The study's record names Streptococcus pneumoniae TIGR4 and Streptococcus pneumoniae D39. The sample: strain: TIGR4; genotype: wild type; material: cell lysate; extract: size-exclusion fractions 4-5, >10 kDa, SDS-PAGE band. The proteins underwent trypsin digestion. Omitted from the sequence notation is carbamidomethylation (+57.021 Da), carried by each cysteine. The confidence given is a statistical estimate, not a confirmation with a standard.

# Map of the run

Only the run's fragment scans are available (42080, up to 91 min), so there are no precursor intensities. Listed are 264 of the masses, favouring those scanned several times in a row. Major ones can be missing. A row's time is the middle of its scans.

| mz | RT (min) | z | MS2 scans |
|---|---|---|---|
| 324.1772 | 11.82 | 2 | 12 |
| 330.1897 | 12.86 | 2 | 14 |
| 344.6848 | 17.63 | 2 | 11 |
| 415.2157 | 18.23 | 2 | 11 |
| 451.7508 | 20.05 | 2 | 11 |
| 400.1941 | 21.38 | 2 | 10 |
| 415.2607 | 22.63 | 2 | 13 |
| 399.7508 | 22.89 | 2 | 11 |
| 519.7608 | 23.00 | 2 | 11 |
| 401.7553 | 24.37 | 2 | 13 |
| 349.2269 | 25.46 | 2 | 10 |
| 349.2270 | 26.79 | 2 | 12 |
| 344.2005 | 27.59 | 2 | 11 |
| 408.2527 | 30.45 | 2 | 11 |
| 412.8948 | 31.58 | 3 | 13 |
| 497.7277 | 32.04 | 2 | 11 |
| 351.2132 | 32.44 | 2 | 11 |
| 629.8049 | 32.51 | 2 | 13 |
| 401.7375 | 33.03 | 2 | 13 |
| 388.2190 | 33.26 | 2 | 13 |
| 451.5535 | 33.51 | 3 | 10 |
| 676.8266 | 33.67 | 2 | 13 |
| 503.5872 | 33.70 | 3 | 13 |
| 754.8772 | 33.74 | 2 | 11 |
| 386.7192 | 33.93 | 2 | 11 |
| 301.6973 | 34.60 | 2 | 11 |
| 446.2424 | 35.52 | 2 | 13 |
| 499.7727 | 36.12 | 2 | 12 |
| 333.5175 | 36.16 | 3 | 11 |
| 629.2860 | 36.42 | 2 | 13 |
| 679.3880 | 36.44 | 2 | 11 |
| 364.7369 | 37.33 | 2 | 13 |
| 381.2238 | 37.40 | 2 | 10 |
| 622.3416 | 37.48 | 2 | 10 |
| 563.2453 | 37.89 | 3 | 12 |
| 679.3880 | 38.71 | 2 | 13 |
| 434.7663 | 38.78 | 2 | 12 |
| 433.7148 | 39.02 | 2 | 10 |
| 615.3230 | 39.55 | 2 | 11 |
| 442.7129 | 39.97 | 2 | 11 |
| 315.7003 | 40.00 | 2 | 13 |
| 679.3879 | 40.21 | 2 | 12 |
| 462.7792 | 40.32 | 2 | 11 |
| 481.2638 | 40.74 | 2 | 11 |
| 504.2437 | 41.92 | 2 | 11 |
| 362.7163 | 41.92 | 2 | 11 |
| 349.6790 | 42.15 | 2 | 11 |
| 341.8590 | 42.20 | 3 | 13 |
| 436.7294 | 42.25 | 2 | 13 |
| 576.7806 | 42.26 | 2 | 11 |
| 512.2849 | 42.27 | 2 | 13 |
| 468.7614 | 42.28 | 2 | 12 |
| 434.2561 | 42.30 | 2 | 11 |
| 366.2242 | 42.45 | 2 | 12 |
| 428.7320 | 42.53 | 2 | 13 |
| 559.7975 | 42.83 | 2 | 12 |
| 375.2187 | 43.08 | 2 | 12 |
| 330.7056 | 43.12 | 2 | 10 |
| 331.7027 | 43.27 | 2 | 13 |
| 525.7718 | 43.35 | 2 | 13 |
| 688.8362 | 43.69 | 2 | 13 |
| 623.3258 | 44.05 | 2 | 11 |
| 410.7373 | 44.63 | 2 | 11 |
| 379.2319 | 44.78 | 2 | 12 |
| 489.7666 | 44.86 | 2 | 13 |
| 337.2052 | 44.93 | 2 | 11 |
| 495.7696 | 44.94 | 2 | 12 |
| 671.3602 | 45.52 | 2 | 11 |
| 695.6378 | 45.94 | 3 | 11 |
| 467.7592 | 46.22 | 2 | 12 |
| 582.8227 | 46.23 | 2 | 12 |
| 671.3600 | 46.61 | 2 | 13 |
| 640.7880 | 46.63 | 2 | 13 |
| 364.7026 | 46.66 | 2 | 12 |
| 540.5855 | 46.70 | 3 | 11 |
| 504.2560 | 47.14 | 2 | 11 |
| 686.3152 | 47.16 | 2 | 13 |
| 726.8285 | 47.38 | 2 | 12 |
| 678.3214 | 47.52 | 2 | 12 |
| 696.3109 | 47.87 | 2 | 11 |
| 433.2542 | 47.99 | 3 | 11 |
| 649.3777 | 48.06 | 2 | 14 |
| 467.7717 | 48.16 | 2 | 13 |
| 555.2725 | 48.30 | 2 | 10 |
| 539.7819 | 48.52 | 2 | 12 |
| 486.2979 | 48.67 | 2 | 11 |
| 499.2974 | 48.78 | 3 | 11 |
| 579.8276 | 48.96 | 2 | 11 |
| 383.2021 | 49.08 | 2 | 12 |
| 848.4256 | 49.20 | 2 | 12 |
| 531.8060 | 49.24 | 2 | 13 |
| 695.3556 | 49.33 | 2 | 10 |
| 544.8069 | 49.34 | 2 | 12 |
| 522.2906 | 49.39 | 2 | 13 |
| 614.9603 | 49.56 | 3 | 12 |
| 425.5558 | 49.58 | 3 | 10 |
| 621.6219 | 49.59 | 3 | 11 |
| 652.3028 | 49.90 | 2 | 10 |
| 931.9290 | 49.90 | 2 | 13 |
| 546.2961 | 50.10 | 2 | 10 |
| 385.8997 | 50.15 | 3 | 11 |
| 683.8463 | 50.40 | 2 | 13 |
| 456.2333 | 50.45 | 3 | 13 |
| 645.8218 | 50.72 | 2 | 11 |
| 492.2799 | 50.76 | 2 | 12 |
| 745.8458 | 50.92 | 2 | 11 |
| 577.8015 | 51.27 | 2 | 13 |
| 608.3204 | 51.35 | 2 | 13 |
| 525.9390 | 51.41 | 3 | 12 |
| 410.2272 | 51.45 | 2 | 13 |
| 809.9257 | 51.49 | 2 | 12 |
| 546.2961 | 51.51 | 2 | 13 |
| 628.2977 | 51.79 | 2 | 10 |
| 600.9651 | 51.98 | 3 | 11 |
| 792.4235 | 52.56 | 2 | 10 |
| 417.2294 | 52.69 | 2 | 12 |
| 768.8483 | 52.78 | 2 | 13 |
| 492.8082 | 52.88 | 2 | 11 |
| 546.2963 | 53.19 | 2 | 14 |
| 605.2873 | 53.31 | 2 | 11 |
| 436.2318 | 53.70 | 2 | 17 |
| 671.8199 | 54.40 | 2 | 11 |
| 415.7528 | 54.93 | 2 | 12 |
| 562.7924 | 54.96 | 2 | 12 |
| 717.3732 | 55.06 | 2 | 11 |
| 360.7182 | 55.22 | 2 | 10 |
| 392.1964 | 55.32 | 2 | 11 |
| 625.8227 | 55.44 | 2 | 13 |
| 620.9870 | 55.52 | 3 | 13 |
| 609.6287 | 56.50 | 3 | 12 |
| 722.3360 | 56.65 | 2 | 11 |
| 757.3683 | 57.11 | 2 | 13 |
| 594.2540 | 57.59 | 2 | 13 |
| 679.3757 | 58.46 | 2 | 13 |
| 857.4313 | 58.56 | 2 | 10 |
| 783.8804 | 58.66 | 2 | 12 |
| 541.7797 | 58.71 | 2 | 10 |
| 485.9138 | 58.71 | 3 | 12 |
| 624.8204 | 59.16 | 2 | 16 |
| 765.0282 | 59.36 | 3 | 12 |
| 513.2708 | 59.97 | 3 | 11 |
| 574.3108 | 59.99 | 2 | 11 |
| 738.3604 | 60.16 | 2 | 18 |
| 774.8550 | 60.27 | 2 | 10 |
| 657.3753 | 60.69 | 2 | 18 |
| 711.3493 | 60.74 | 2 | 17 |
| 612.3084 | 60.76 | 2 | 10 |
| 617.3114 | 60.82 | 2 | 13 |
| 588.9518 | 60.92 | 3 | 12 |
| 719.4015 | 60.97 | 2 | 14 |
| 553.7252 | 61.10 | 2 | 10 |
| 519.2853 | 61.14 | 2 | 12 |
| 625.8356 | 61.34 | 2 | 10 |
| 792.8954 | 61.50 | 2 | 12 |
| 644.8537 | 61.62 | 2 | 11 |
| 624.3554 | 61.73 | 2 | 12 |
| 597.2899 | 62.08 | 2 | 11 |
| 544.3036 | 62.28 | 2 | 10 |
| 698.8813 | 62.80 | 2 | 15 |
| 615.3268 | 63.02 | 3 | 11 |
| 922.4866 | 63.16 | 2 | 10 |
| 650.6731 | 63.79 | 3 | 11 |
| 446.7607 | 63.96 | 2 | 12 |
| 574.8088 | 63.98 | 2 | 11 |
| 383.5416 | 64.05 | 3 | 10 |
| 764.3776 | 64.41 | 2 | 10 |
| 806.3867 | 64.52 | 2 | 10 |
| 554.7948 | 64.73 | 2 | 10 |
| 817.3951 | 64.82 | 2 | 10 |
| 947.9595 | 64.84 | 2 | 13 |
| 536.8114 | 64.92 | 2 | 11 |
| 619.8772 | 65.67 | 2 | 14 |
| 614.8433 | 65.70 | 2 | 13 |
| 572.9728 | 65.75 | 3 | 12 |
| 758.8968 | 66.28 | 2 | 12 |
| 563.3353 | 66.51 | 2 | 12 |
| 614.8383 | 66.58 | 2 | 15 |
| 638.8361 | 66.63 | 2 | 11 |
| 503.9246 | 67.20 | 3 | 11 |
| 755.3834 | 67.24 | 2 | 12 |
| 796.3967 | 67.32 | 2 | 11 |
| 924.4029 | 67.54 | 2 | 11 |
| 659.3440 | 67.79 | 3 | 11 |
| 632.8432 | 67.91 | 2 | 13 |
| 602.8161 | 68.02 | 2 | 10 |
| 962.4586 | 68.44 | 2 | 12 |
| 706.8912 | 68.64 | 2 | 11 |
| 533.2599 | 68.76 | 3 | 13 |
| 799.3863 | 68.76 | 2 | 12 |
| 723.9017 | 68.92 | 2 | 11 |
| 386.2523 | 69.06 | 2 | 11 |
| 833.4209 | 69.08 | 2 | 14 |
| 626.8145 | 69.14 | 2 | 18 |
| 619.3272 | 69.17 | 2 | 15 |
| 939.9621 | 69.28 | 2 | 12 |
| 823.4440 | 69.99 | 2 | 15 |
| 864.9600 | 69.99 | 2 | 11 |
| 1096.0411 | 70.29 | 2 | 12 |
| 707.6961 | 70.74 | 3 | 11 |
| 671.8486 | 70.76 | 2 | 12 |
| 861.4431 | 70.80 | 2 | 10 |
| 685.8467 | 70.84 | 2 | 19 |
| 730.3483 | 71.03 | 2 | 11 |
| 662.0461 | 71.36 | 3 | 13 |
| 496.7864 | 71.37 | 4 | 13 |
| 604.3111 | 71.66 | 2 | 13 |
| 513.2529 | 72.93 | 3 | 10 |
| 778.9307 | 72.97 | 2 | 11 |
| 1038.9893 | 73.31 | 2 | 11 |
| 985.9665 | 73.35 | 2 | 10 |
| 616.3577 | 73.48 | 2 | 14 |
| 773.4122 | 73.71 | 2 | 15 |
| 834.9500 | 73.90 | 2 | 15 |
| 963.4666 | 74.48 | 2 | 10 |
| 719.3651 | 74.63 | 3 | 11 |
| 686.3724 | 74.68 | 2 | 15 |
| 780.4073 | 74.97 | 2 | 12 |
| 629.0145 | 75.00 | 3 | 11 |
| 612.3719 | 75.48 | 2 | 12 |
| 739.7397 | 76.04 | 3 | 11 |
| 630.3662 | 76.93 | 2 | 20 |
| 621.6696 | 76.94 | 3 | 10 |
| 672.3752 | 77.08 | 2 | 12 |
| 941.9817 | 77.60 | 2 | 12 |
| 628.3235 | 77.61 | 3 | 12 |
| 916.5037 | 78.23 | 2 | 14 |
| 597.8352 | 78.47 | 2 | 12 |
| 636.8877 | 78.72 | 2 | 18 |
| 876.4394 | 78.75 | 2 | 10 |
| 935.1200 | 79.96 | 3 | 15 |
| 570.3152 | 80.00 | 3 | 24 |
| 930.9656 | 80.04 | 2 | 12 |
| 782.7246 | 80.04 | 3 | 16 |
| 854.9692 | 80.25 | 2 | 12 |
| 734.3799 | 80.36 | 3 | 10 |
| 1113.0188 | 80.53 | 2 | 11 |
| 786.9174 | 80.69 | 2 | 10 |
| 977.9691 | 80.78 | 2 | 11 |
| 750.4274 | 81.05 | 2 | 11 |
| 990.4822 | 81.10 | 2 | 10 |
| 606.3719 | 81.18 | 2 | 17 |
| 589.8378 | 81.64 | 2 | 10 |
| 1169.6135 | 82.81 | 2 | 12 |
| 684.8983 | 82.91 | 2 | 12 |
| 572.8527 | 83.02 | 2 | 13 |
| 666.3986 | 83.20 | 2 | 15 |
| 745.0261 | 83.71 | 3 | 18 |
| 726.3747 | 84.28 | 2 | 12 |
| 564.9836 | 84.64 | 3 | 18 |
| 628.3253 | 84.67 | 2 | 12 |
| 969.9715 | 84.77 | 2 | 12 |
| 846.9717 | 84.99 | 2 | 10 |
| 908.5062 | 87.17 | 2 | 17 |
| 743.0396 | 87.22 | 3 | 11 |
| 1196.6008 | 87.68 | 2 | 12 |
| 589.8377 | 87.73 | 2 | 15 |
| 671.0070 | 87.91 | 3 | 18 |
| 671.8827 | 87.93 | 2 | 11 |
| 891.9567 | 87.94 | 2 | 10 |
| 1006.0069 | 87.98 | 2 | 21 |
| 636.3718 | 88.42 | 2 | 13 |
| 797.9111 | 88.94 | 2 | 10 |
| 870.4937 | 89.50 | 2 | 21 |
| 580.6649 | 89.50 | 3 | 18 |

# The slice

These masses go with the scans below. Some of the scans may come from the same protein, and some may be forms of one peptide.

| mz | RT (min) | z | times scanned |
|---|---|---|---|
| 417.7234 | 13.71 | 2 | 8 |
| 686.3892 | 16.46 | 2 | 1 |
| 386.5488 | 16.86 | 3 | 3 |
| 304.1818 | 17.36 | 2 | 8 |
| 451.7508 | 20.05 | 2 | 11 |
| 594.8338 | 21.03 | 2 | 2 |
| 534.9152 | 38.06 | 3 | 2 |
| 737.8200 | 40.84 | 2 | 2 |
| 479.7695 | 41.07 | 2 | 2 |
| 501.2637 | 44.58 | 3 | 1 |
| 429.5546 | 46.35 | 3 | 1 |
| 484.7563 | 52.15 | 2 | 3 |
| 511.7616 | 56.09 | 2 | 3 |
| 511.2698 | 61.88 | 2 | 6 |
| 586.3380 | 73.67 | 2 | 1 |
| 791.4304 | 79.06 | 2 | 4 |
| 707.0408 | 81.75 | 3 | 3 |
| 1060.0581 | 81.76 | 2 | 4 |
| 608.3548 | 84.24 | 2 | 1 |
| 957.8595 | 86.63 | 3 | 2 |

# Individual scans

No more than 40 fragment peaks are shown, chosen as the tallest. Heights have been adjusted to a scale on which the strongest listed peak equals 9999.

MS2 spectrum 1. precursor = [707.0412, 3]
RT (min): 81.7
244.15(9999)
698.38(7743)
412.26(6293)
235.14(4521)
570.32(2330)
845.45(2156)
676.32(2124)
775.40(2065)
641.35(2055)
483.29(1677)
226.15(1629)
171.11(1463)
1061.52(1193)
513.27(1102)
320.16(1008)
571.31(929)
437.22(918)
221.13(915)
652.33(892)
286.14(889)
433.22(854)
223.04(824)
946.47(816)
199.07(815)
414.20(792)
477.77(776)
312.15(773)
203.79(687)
Sequence: YVGLDGAVLGIDTFGASAPAPK 0.90
Peak labels:
  698.38 y8
  412.26 y4
  235.14 a2
  570.32 y6
  845.45 y9
  676.32 b7
  775.40 b8
  641.35 y7
  483.29 y5
  226.15 y2-H2O
  171.11 int(GL)
  1061.52 y11
  320.16 b3
  286.14 int(GLD)

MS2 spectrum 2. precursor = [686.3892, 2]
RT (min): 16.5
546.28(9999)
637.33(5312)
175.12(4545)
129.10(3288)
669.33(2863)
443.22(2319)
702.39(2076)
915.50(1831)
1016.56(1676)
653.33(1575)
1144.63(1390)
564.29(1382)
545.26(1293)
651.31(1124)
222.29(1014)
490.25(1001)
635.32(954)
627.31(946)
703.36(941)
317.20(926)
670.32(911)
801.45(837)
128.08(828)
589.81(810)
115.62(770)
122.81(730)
Sequence: KVQTNVSSPQKR 0.99
Peak labels:
  175.12 y1
  443.22 int(VQTN)
  702.39 y6
  915.50 y8
  1016.56 y9
  1144.63 y10
  564.29 y10-NH3++
  801.45 y7

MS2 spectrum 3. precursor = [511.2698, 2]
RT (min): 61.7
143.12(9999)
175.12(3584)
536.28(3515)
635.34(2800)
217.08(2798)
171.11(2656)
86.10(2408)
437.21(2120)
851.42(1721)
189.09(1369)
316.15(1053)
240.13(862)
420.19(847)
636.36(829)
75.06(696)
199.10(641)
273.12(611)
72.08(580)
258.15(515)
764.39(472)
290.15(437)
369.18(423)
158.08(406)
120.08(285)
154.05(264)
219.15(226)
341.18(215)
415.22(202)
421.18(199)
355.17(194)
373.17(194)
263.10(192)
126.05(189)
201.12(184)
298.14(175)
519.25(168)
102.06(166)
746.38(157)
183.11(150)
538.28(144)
Sequence: GISEVVFDR 0.99
Peak labels:
  143.12 a2
  175.12 y1
  536.28 y4
  217.08 int(SE)
  171.11 b2
  86.10 immonium L/I
  437.21 y3
  851.42 y7
  189.09 int(SE-CO)
  316.15 int(SEV)
  240.13 b3-H2O
  420.19 y3-NH3
  273.12 y2-NH3
  72.08 immonium V
  258.15 b3
  764.39 y6
  290.15 y2
  369.18 b4-H2O
  120.08 immonium F
  415.22 int(SEVV)
  263.10 int(FD)
  201.12 int(IS)
  519.25 y4-NH3
  102.06 immonium E
  746.38 y6-H2O
  183.11 int(IS-H2O)

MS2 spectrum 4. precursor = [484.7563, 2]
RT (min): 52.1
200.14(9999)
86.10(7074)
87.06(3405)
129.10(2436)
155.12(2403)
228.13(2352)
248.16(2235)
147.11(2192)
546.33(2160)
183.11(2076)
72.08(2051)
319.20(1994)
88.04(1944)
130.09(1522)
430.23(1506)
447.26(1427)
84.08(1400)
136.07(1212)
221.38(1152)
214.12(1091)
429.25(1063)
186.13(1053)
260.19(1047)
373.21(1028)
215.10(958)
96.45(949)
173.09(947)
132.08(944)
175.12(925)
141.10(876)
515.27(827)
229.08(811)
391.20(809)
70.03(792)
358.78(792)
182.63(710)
Sequence: unidentified

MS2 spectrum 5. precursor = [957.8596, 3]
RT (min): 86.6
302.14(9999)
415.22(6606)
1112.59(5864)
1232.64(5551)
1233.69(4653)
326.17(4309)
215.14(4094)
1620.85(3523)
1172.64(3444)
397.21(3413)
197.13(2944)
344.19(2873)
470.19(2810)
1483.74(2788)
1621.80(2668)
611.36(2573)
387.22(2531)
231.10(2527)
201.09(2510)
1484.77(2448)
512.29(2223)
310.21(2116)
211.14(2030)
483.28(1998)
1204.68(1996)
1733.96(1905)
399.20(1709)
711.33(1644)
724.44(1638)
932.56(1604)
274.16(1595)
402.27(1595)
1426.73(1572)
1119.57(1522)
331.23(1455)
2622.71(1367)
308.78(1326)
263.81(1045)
Sequence: LTEALPGFPIVLHGGSGIPDEQIQAAIK 0.90
Peak labels:
  415.22 b4
  1112.59 y10
  326.17 b3-H2O
  215.14 b2
  1620.85 y16
  1172.64 y23++
  397.21 b4-H2O
  197.13 b2-H2O
  344.19 b3
  470.19 int(PDEQ)
  387.22 a4
  310.21 int(PIV)
  711.33 int(PDEQIQ)
  402.27 y4
  1426.73 y14
  331.23 y3

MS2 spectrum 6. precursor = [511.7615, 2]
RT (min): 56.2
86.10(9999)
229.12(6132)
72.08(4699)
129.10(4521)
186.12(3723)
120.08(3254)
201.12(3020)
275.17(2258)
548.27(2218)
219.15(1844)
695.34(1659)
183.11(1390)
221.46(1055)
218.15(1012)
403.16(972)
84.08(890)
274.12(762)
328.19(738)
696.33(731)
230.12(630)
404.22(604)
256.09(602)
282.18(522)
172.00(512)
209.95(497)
Sequence: IDVFGSEGKA 0.99
Peak labels:
  86.10 immonium L/I
  229.12 b2
  72.08 immonium V
  186.12 int(GK)
  120.08 immonium F
  201.12 a2
  275.17 y3
  548.27 y6
  695.34 y7
  218.15 y2
  84.08 immonium K-NH3
  328.19 b3
  404.22 y4

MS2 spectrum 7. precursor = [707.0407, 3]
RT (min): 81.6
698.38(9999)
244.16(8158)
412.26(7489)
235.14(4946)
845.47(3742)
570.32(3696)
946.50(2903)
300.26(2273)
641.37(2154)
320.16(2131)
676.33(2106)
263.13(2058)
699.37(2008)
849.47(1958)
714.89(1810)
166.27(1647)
The same precursor as scan 1 and at about the same time. The peaks in common include scan 1's b3, b7, y4, y6, y8 and y9.
Sequence: YVGLDGAVLGIDTFGASAPAPK 0.90
Peak labels:
  698.38 y8
  244.16 y2
  412.26 y4
  235.14 a2
  845.47 y9
  570.32 y6
  946.50 y10
  641.37 y7
  320.16 b3
  676.33 b7

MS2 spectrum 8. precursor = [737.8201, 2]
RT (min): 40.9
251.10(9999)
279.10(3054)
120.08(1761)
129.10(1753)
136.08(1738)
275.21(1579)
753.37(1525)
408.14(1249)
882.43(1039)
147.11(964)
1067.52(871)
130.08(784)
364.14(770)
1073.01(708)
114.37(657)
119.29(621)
Sequence: DYEANEAEYDKK 0.99
Peak labels:
  251.10 a2
  279.10 b2
  129.10 y1-H2O
  136.08 immonium Y
  275.21 y2
  753.37 y6
  408.14 b3
  882.43 y7
  147.11 y1
  130.08 y1-NH3

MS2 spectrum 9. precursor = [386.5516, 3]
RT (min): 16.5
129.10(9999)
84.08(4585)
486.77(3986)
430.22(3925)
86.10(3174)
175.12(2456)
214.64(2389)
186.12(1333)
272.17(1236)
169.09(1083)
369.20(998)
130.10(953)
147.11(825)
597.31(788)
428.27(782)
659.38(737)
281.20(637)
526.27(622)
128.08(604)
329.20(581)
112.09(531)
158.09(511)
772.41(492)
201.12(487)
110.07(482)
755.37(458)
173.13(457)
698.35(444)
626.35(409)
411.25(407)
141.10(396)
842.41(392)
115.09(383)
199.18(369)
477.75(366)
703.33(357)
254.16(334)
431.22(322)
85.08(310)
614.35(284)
Sequence: GKLSGTADRPR 0.99
Peak labels:
  486.77 y9++
  430.22 y8++
  86.10 immonium L/I
  175.12 y1
  214.64 y3++
  186.12 b2
  272.17 y2
  597.31 y5-NH3
  428.27 y3
  281.20 b3-H2O
  526.27 y4-NH3
  112.09 immonium R-NH3
  158.09 y1-NH3
  772.41 y7
  201.12 int(LS)
  755.37 y7-NH3
  173.13 int(LS-CO)
  698.35 y6-NH3
  411.25 y3-NH3
  141.10 b3-H2O++
  842.41 y8-NH3
  477.75 y9-H2O++
  614.35 y5

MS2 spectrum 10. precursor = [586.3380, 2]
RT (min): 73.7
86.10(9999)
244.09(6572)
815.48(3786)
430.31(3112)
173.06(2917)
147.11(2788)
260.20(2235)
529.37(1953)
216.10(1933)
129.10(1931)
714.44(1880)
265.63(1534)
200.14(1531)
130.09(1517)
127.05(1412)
Sequence: GDALTNAVGLLK 0.99
Peak labels:
  86.10 immonium L/I
  244.09 b3
  815.48 y8
  430.31 y4
  173.06 b2
  147.11 y1
  260.20 y2
  529.37 y5
  216.10 a3
  129.10 y1-H2O
  714.44 y7
  130.09 y1-NH3

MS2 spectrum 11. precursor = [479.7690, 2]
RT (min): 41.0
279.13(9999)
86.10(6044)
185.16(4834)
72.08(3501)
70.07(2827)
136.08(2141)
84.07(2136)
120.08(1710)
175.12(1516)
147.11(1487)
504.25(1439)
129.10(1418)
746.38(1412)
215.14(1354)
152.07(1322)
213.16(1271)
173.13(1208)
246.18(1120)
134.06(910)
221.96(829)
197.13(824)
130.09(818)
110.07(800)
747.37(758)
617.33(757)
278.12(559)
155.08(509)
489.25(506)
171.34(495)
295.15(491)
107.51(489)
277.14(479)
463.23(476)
Sequence: LVELTNNR 0.98
Peak labels:
  86.10 immonium L/I
  185.16 a2
  72.08 immonium V
  175.12 y1
  504.25 y4
  746.38 y6
  213.16 b2

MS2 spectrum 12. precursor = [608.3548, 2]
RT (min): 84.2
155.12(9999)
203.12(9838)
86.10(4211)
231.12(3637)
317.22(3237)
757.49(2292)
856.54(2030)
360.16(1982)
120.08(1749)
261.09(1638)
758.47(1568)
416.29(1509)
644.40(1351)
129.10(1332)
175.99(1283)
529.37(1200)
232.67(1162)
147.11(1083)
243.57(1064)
Sequence: VMEVLDLVGLK 0.99
Peak labels:
  203.12 a2
  86.10 immonium L/I
  231.12 b2
  317.22 y3
  757.49 y7
  856.54 y8
  360.16 b3
  416.29 y4
  644.40 y6
  129.10 y1-H2O
  529.37 y5

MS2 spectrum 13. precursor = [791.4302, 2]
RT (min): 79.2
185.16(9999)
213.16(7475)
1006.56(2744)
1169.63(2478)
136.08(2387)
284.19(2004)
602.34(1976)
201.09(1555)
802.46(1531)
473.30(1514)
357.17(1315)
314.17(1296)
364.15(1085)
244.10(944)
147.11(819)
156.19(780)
Sequence: VLAEYGFTVENLVK 0.99
Peak labels:
  213.16 b2
  1006.56 y9
  1169.63 y10
  136.08 immonium Y
  284.19 b3
  201.09 int(AE)
  802.46 y7
  473.30 y4
  357.17 int(ENL)
  364.15 int(AEY)
  147.11 y1

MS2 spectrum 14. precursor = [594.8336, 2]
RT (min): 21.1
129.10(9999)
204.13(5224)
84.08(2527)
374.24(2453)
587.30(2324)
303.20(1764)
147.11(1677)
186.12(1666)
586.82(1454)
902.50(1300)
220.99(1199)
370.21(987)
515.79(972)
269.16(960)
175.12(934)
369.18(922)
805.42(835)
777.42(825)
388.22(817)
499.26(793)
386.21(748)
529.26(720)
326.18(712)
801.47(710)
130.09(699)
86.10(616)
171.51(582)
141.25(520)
Sequence: GTKTEQAVAVGK 0.99
Peak labels:
  129.10 y1-H2O
  204.13 y2
  84.08 immonium K-NH3
  374.24 y4
  303.20 y3
  147.11 y1
  186.12 y2-H2O
  370.21 b4-H2O
  269.16 b3-H2O
  388.22 b4
  130.09 y1-NH3

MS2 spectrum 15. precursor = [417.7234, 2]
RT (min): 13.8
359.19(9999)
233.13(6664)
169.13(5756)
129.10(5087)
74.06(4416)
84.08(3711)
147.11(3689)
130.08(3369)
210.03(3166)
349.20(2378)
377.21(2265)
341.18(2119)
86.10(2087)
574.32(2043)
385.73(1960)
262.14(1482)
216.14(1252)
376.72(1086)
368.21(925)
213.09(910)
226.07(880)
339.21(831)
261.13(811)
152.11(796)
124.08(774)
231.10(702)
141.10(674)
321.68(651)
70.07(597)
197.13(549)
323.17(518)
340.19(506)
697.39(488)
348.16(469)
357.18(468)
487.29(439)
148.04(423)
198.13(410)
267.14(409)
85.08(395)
Sequence: M[+15.9949]ISKPDK 0.99
Peak labels:
  359.19 y3
  233.13 a2
  129.10 y1-H2O
  84.08 immonium K-NH3
  147.11 y1
  341.18 y3-H2O
  86.10 immonium L/I
  574.32 y5
  385.73 p-CH4SO++
  262.14 y2
  261.13 b2
  70.07 immonium P
  197.13 b2-CH4SO
  348.16 b3
  487.29 y4

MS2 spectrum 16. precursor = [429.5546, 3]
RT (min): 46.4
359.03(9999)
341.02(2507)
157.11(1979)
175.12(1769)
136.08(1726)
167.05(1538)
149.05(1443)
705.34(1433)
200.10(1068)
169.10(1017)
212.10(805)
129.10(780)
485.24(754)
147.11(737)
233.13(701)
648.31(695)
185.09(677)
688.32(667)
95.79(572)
Sequence: SPALNVGYNSHK 0.90
Peak labels:
  136.08 immonium Y
  705.34 y6
  129.10 y1-H2O
  485.24 y4
  147.11 y1
  648.31 y5
  185.09 b2
  688.32 y6-NH3

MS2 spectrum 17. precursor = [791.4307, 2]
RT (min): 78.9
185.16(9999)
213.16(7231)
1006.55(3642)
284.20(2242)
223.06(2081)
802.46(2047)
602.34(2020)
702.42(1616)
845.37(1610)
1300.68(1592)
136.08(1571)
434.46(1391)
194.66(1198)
The same precursor as scan 13 and at about the same time. The peaks in common include that scan's b2, b3, y7 and y9.
Sequence: VLAEYGFTVENLVK 0.90
Peak labels:
  213.16 b2
  1006.55 y9
  284.20 b3
  802.46 y7
  602.34 y5
  136.08 immonium Y

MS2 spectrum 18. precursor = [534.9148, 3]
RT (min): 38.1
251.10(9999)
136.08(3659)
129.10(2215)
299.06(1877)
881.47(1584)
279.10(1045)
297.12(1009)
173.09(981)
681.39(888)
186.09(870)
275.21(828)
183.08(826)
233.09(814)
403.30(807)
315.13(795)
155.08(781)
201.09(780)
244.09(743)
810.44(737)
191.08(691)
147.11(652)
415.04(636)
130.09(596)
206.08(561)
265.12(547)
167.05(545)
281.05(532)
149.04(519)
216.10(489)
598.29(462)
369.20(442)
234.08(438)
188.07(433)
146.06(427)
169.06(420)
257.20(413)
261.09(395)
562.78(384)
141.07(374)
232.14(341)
Against scan 8, this peptide measures about 128.10 Da heavier. Shared peaks include that scan's b2, y1 and y2. Shifted by that mass: scan 8's y6 to 881.47 (y7 here).
Sequence: DYEANEAEYDKKK 0.99
Peak labels:
  251.10 a2
  136.08 immonium Y
  129.10 y1-H2O
  881.47 y7
  279.10 b2
  297.12 int(EAN-H2O)
  173.09 int(EA-CO)
  681.39 y5
  186.09 int(AN)
  275.21 y2
  183.08 int(EA-H2O)
  403.30 y3
  315.13 int(EAN)
  201.09 int(EA)
  810.44 y6
  147.11 y1
  130.09 y1-NH3
  598.29 y10++
  257.20 y2-H2O
  261.09 b2-H2O
  562.78 y9++

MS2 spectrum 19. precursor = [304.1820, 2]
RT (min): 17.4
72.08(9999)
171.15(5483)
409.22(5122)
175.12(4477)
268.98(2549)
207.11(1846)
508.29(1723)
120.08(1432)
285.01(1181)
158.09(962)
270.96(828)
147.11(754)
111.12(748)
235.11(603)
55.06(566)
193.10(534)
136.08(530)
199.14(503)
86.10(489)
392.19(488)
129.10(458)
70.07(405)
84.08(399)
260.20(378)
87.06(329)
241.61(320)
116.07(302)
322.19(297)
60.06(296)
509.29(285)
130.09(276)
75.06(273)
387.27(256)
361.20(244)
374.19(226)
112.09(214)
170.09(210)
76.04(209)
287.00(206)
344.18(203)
Sequence: not identified

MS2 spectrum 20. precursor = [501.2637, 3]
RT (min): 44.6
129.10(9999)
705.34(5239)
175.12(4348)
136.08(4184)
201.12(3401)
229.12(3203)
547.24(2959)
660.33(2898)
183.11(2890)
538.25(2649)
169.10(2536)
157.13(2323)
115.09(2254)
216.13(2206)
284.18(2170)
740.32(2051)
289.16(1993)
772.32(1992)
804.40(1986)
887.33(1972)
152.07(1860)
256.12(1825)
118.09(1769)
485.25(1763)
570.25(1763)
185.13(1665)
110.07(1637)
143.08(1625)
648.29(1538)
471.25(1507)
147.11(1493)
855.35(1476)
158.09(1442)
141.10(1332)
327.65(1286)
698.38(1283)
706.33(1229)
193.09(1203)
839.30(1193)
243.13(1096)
Compared with scan 16, the neutral mass is about 215.13 Da heavier. Recurring here: that scan's y1, y4 and y6.
Sequence: SKSPALNVGYNSHK 0.99
Peak labels:
  129.10 y1-H2O
  705.34 y6
  136.08 immonium Y
  216.13 b2
  284.18 y2
  804.40 y7
  485.25 y4
  110.07 immonium H
  143.08 b3-H2O++
  471.25 b5
  147.11 y1
  698.38 b7

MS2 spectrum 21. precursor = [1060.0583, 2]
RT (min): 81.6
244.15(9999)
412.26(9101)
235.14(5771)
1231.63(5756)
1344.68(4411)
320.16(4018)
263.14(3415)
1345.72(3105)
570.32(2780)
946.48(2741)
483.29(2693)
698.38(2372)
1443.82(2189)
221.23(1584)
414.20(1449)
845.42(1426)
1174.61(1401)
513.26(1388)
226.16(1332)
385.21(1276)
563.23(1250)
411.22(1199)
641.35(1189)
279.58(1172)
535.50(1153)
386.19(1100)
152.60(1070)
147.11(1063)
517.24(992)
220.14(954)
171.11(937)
The same neutral mass as scan 1, in a different charge state and at about the same time. Shared peaks include that scan's b3, y4, y5, y6, y7 and y8.
Sequence: YVGLDGAVLGIDTFGASAPAPK 0.90
Peak labels:
  412.26 y4
  235.14 a2
  1231.63 y13
  320.16 b3
  263.14 b2
  570.32 y6
  483.29 y5
  698.38 y8
  1174.61 y12
  385.21 int(VGLD)
  641.35 y7
  147.11 y1
  171.11 int(GL)

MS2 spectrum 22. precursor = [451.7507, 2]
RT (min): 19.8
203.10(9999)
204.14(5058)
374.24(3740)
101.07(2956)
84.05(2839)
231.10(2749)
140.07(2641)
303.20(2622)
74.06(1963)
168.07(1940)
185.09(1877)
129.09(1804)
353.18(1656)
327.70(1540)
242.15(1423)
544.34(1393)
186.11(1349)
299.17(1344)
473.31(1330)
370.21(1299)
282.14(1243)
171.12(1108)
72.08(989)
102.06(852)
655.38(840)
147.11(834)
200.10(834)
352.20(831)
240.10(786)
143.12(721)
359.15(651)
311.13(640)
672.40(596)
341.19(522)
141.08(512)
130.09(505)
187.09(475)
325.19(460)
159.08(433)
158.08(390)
Against scan 14, the neutral mass is about 286.17 Da lighter. Recurring here: scan 14's y1, y2, y3 and y4.
Sequence: TEQAVAVGK 0.99
Peak labels:
  203.10 a2
  204.14 y2
  374.24 y4
  231.10 b2
  303.20 y3
  74.06 a1
  242.15 int(AVA)
  544.34 y6
  299.17 int(QAV)
  473.31 y5
  370.21 int(QAVA)
  72.08 immonium V
  102.06 immonium E
  655.38 y7-NH3
  147.11 y1
  200.10 int(QA)
  359.15 b3
  672.40 y7
  130.09 y1-NH3

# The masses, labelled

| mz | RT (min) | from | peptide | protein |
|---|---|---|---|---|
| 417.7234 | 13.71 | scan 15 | M[+15.9949]ISKPDK | rplR |
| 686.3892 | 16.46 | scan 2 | KVQTNVSSPQKR | rpsL |
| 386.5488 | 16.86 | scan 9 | GKLSGTADRPR | rplR |
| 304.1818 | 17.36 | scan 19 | unlabelled | - |
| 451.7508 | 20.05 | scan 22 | TEQAVAVGK | rplR |
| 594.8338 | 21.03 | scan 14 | GTKTEQAVAVGK | rplR |
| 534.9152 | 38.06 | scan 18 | DYEANEAEYDKKK | fba |
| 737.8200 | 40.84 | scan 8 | DYEANEAEYDKK | fba |
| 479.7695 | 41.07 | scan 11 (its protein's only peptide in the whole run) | LVELTNNR | murT (rests on one peptide) |
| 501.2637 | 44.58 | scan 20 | SKSPALNVGYNSHK | rpsL |
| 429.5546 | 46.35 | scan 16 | SPALNVGYNSHK | rpsL |
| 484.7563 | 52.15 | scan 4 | unlabelled | - |
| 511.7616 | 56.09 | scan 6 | IDVFGSEGKA | fba |
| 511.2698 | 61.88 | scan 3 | GISEVVFDR | rplR |
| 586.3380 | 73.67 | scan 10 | GDALTNAVGLLK | trmFO |
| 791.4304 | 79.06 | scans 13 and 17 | VLAEYGFTVENLVK | tkt |
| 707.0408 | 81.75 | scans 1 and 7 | YVGLDGAVLGIDTFGASAPAPK | tkt |
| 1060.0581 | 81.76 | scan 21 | YVGLDGAVLGIDTFGASAPAPK | tkt |
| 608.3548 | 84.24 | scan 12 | VMEVLDLVGLK | ftsE |
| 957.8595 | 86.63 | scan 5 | LTEALPGFPIVLHGGSGIPDEQIQAAIK | fba |

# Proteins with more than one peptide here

- Scans 1, 7, 13, 17 and 21: 2 peptides of Probable transketolase (tkt, P22976). These scans cover residues 617-652 of its 658 residues.
- Scans 2, 16 and 20: 3 peptides of Small ribosomal subunit protein uS12 (rpsL, Q04MH9). These scans cover residues 19-44 of its 137 residues.
- Scans 3, 9, 14, 15 and 22: 5 peptides of Large ribosomal subunit protein uL18 (rplR, Q04MM0). These scans cover residues 1-7, 20-30, 66-77 and 87-95 of its 118 residues.
- Scans 5, 6, 8 and 18: 4 peptides of Fructose-bisphosphate aldolase (fba, P0A4S1). These scans cover residues 196-223, 249-261 and 284-293 of its 293 residues.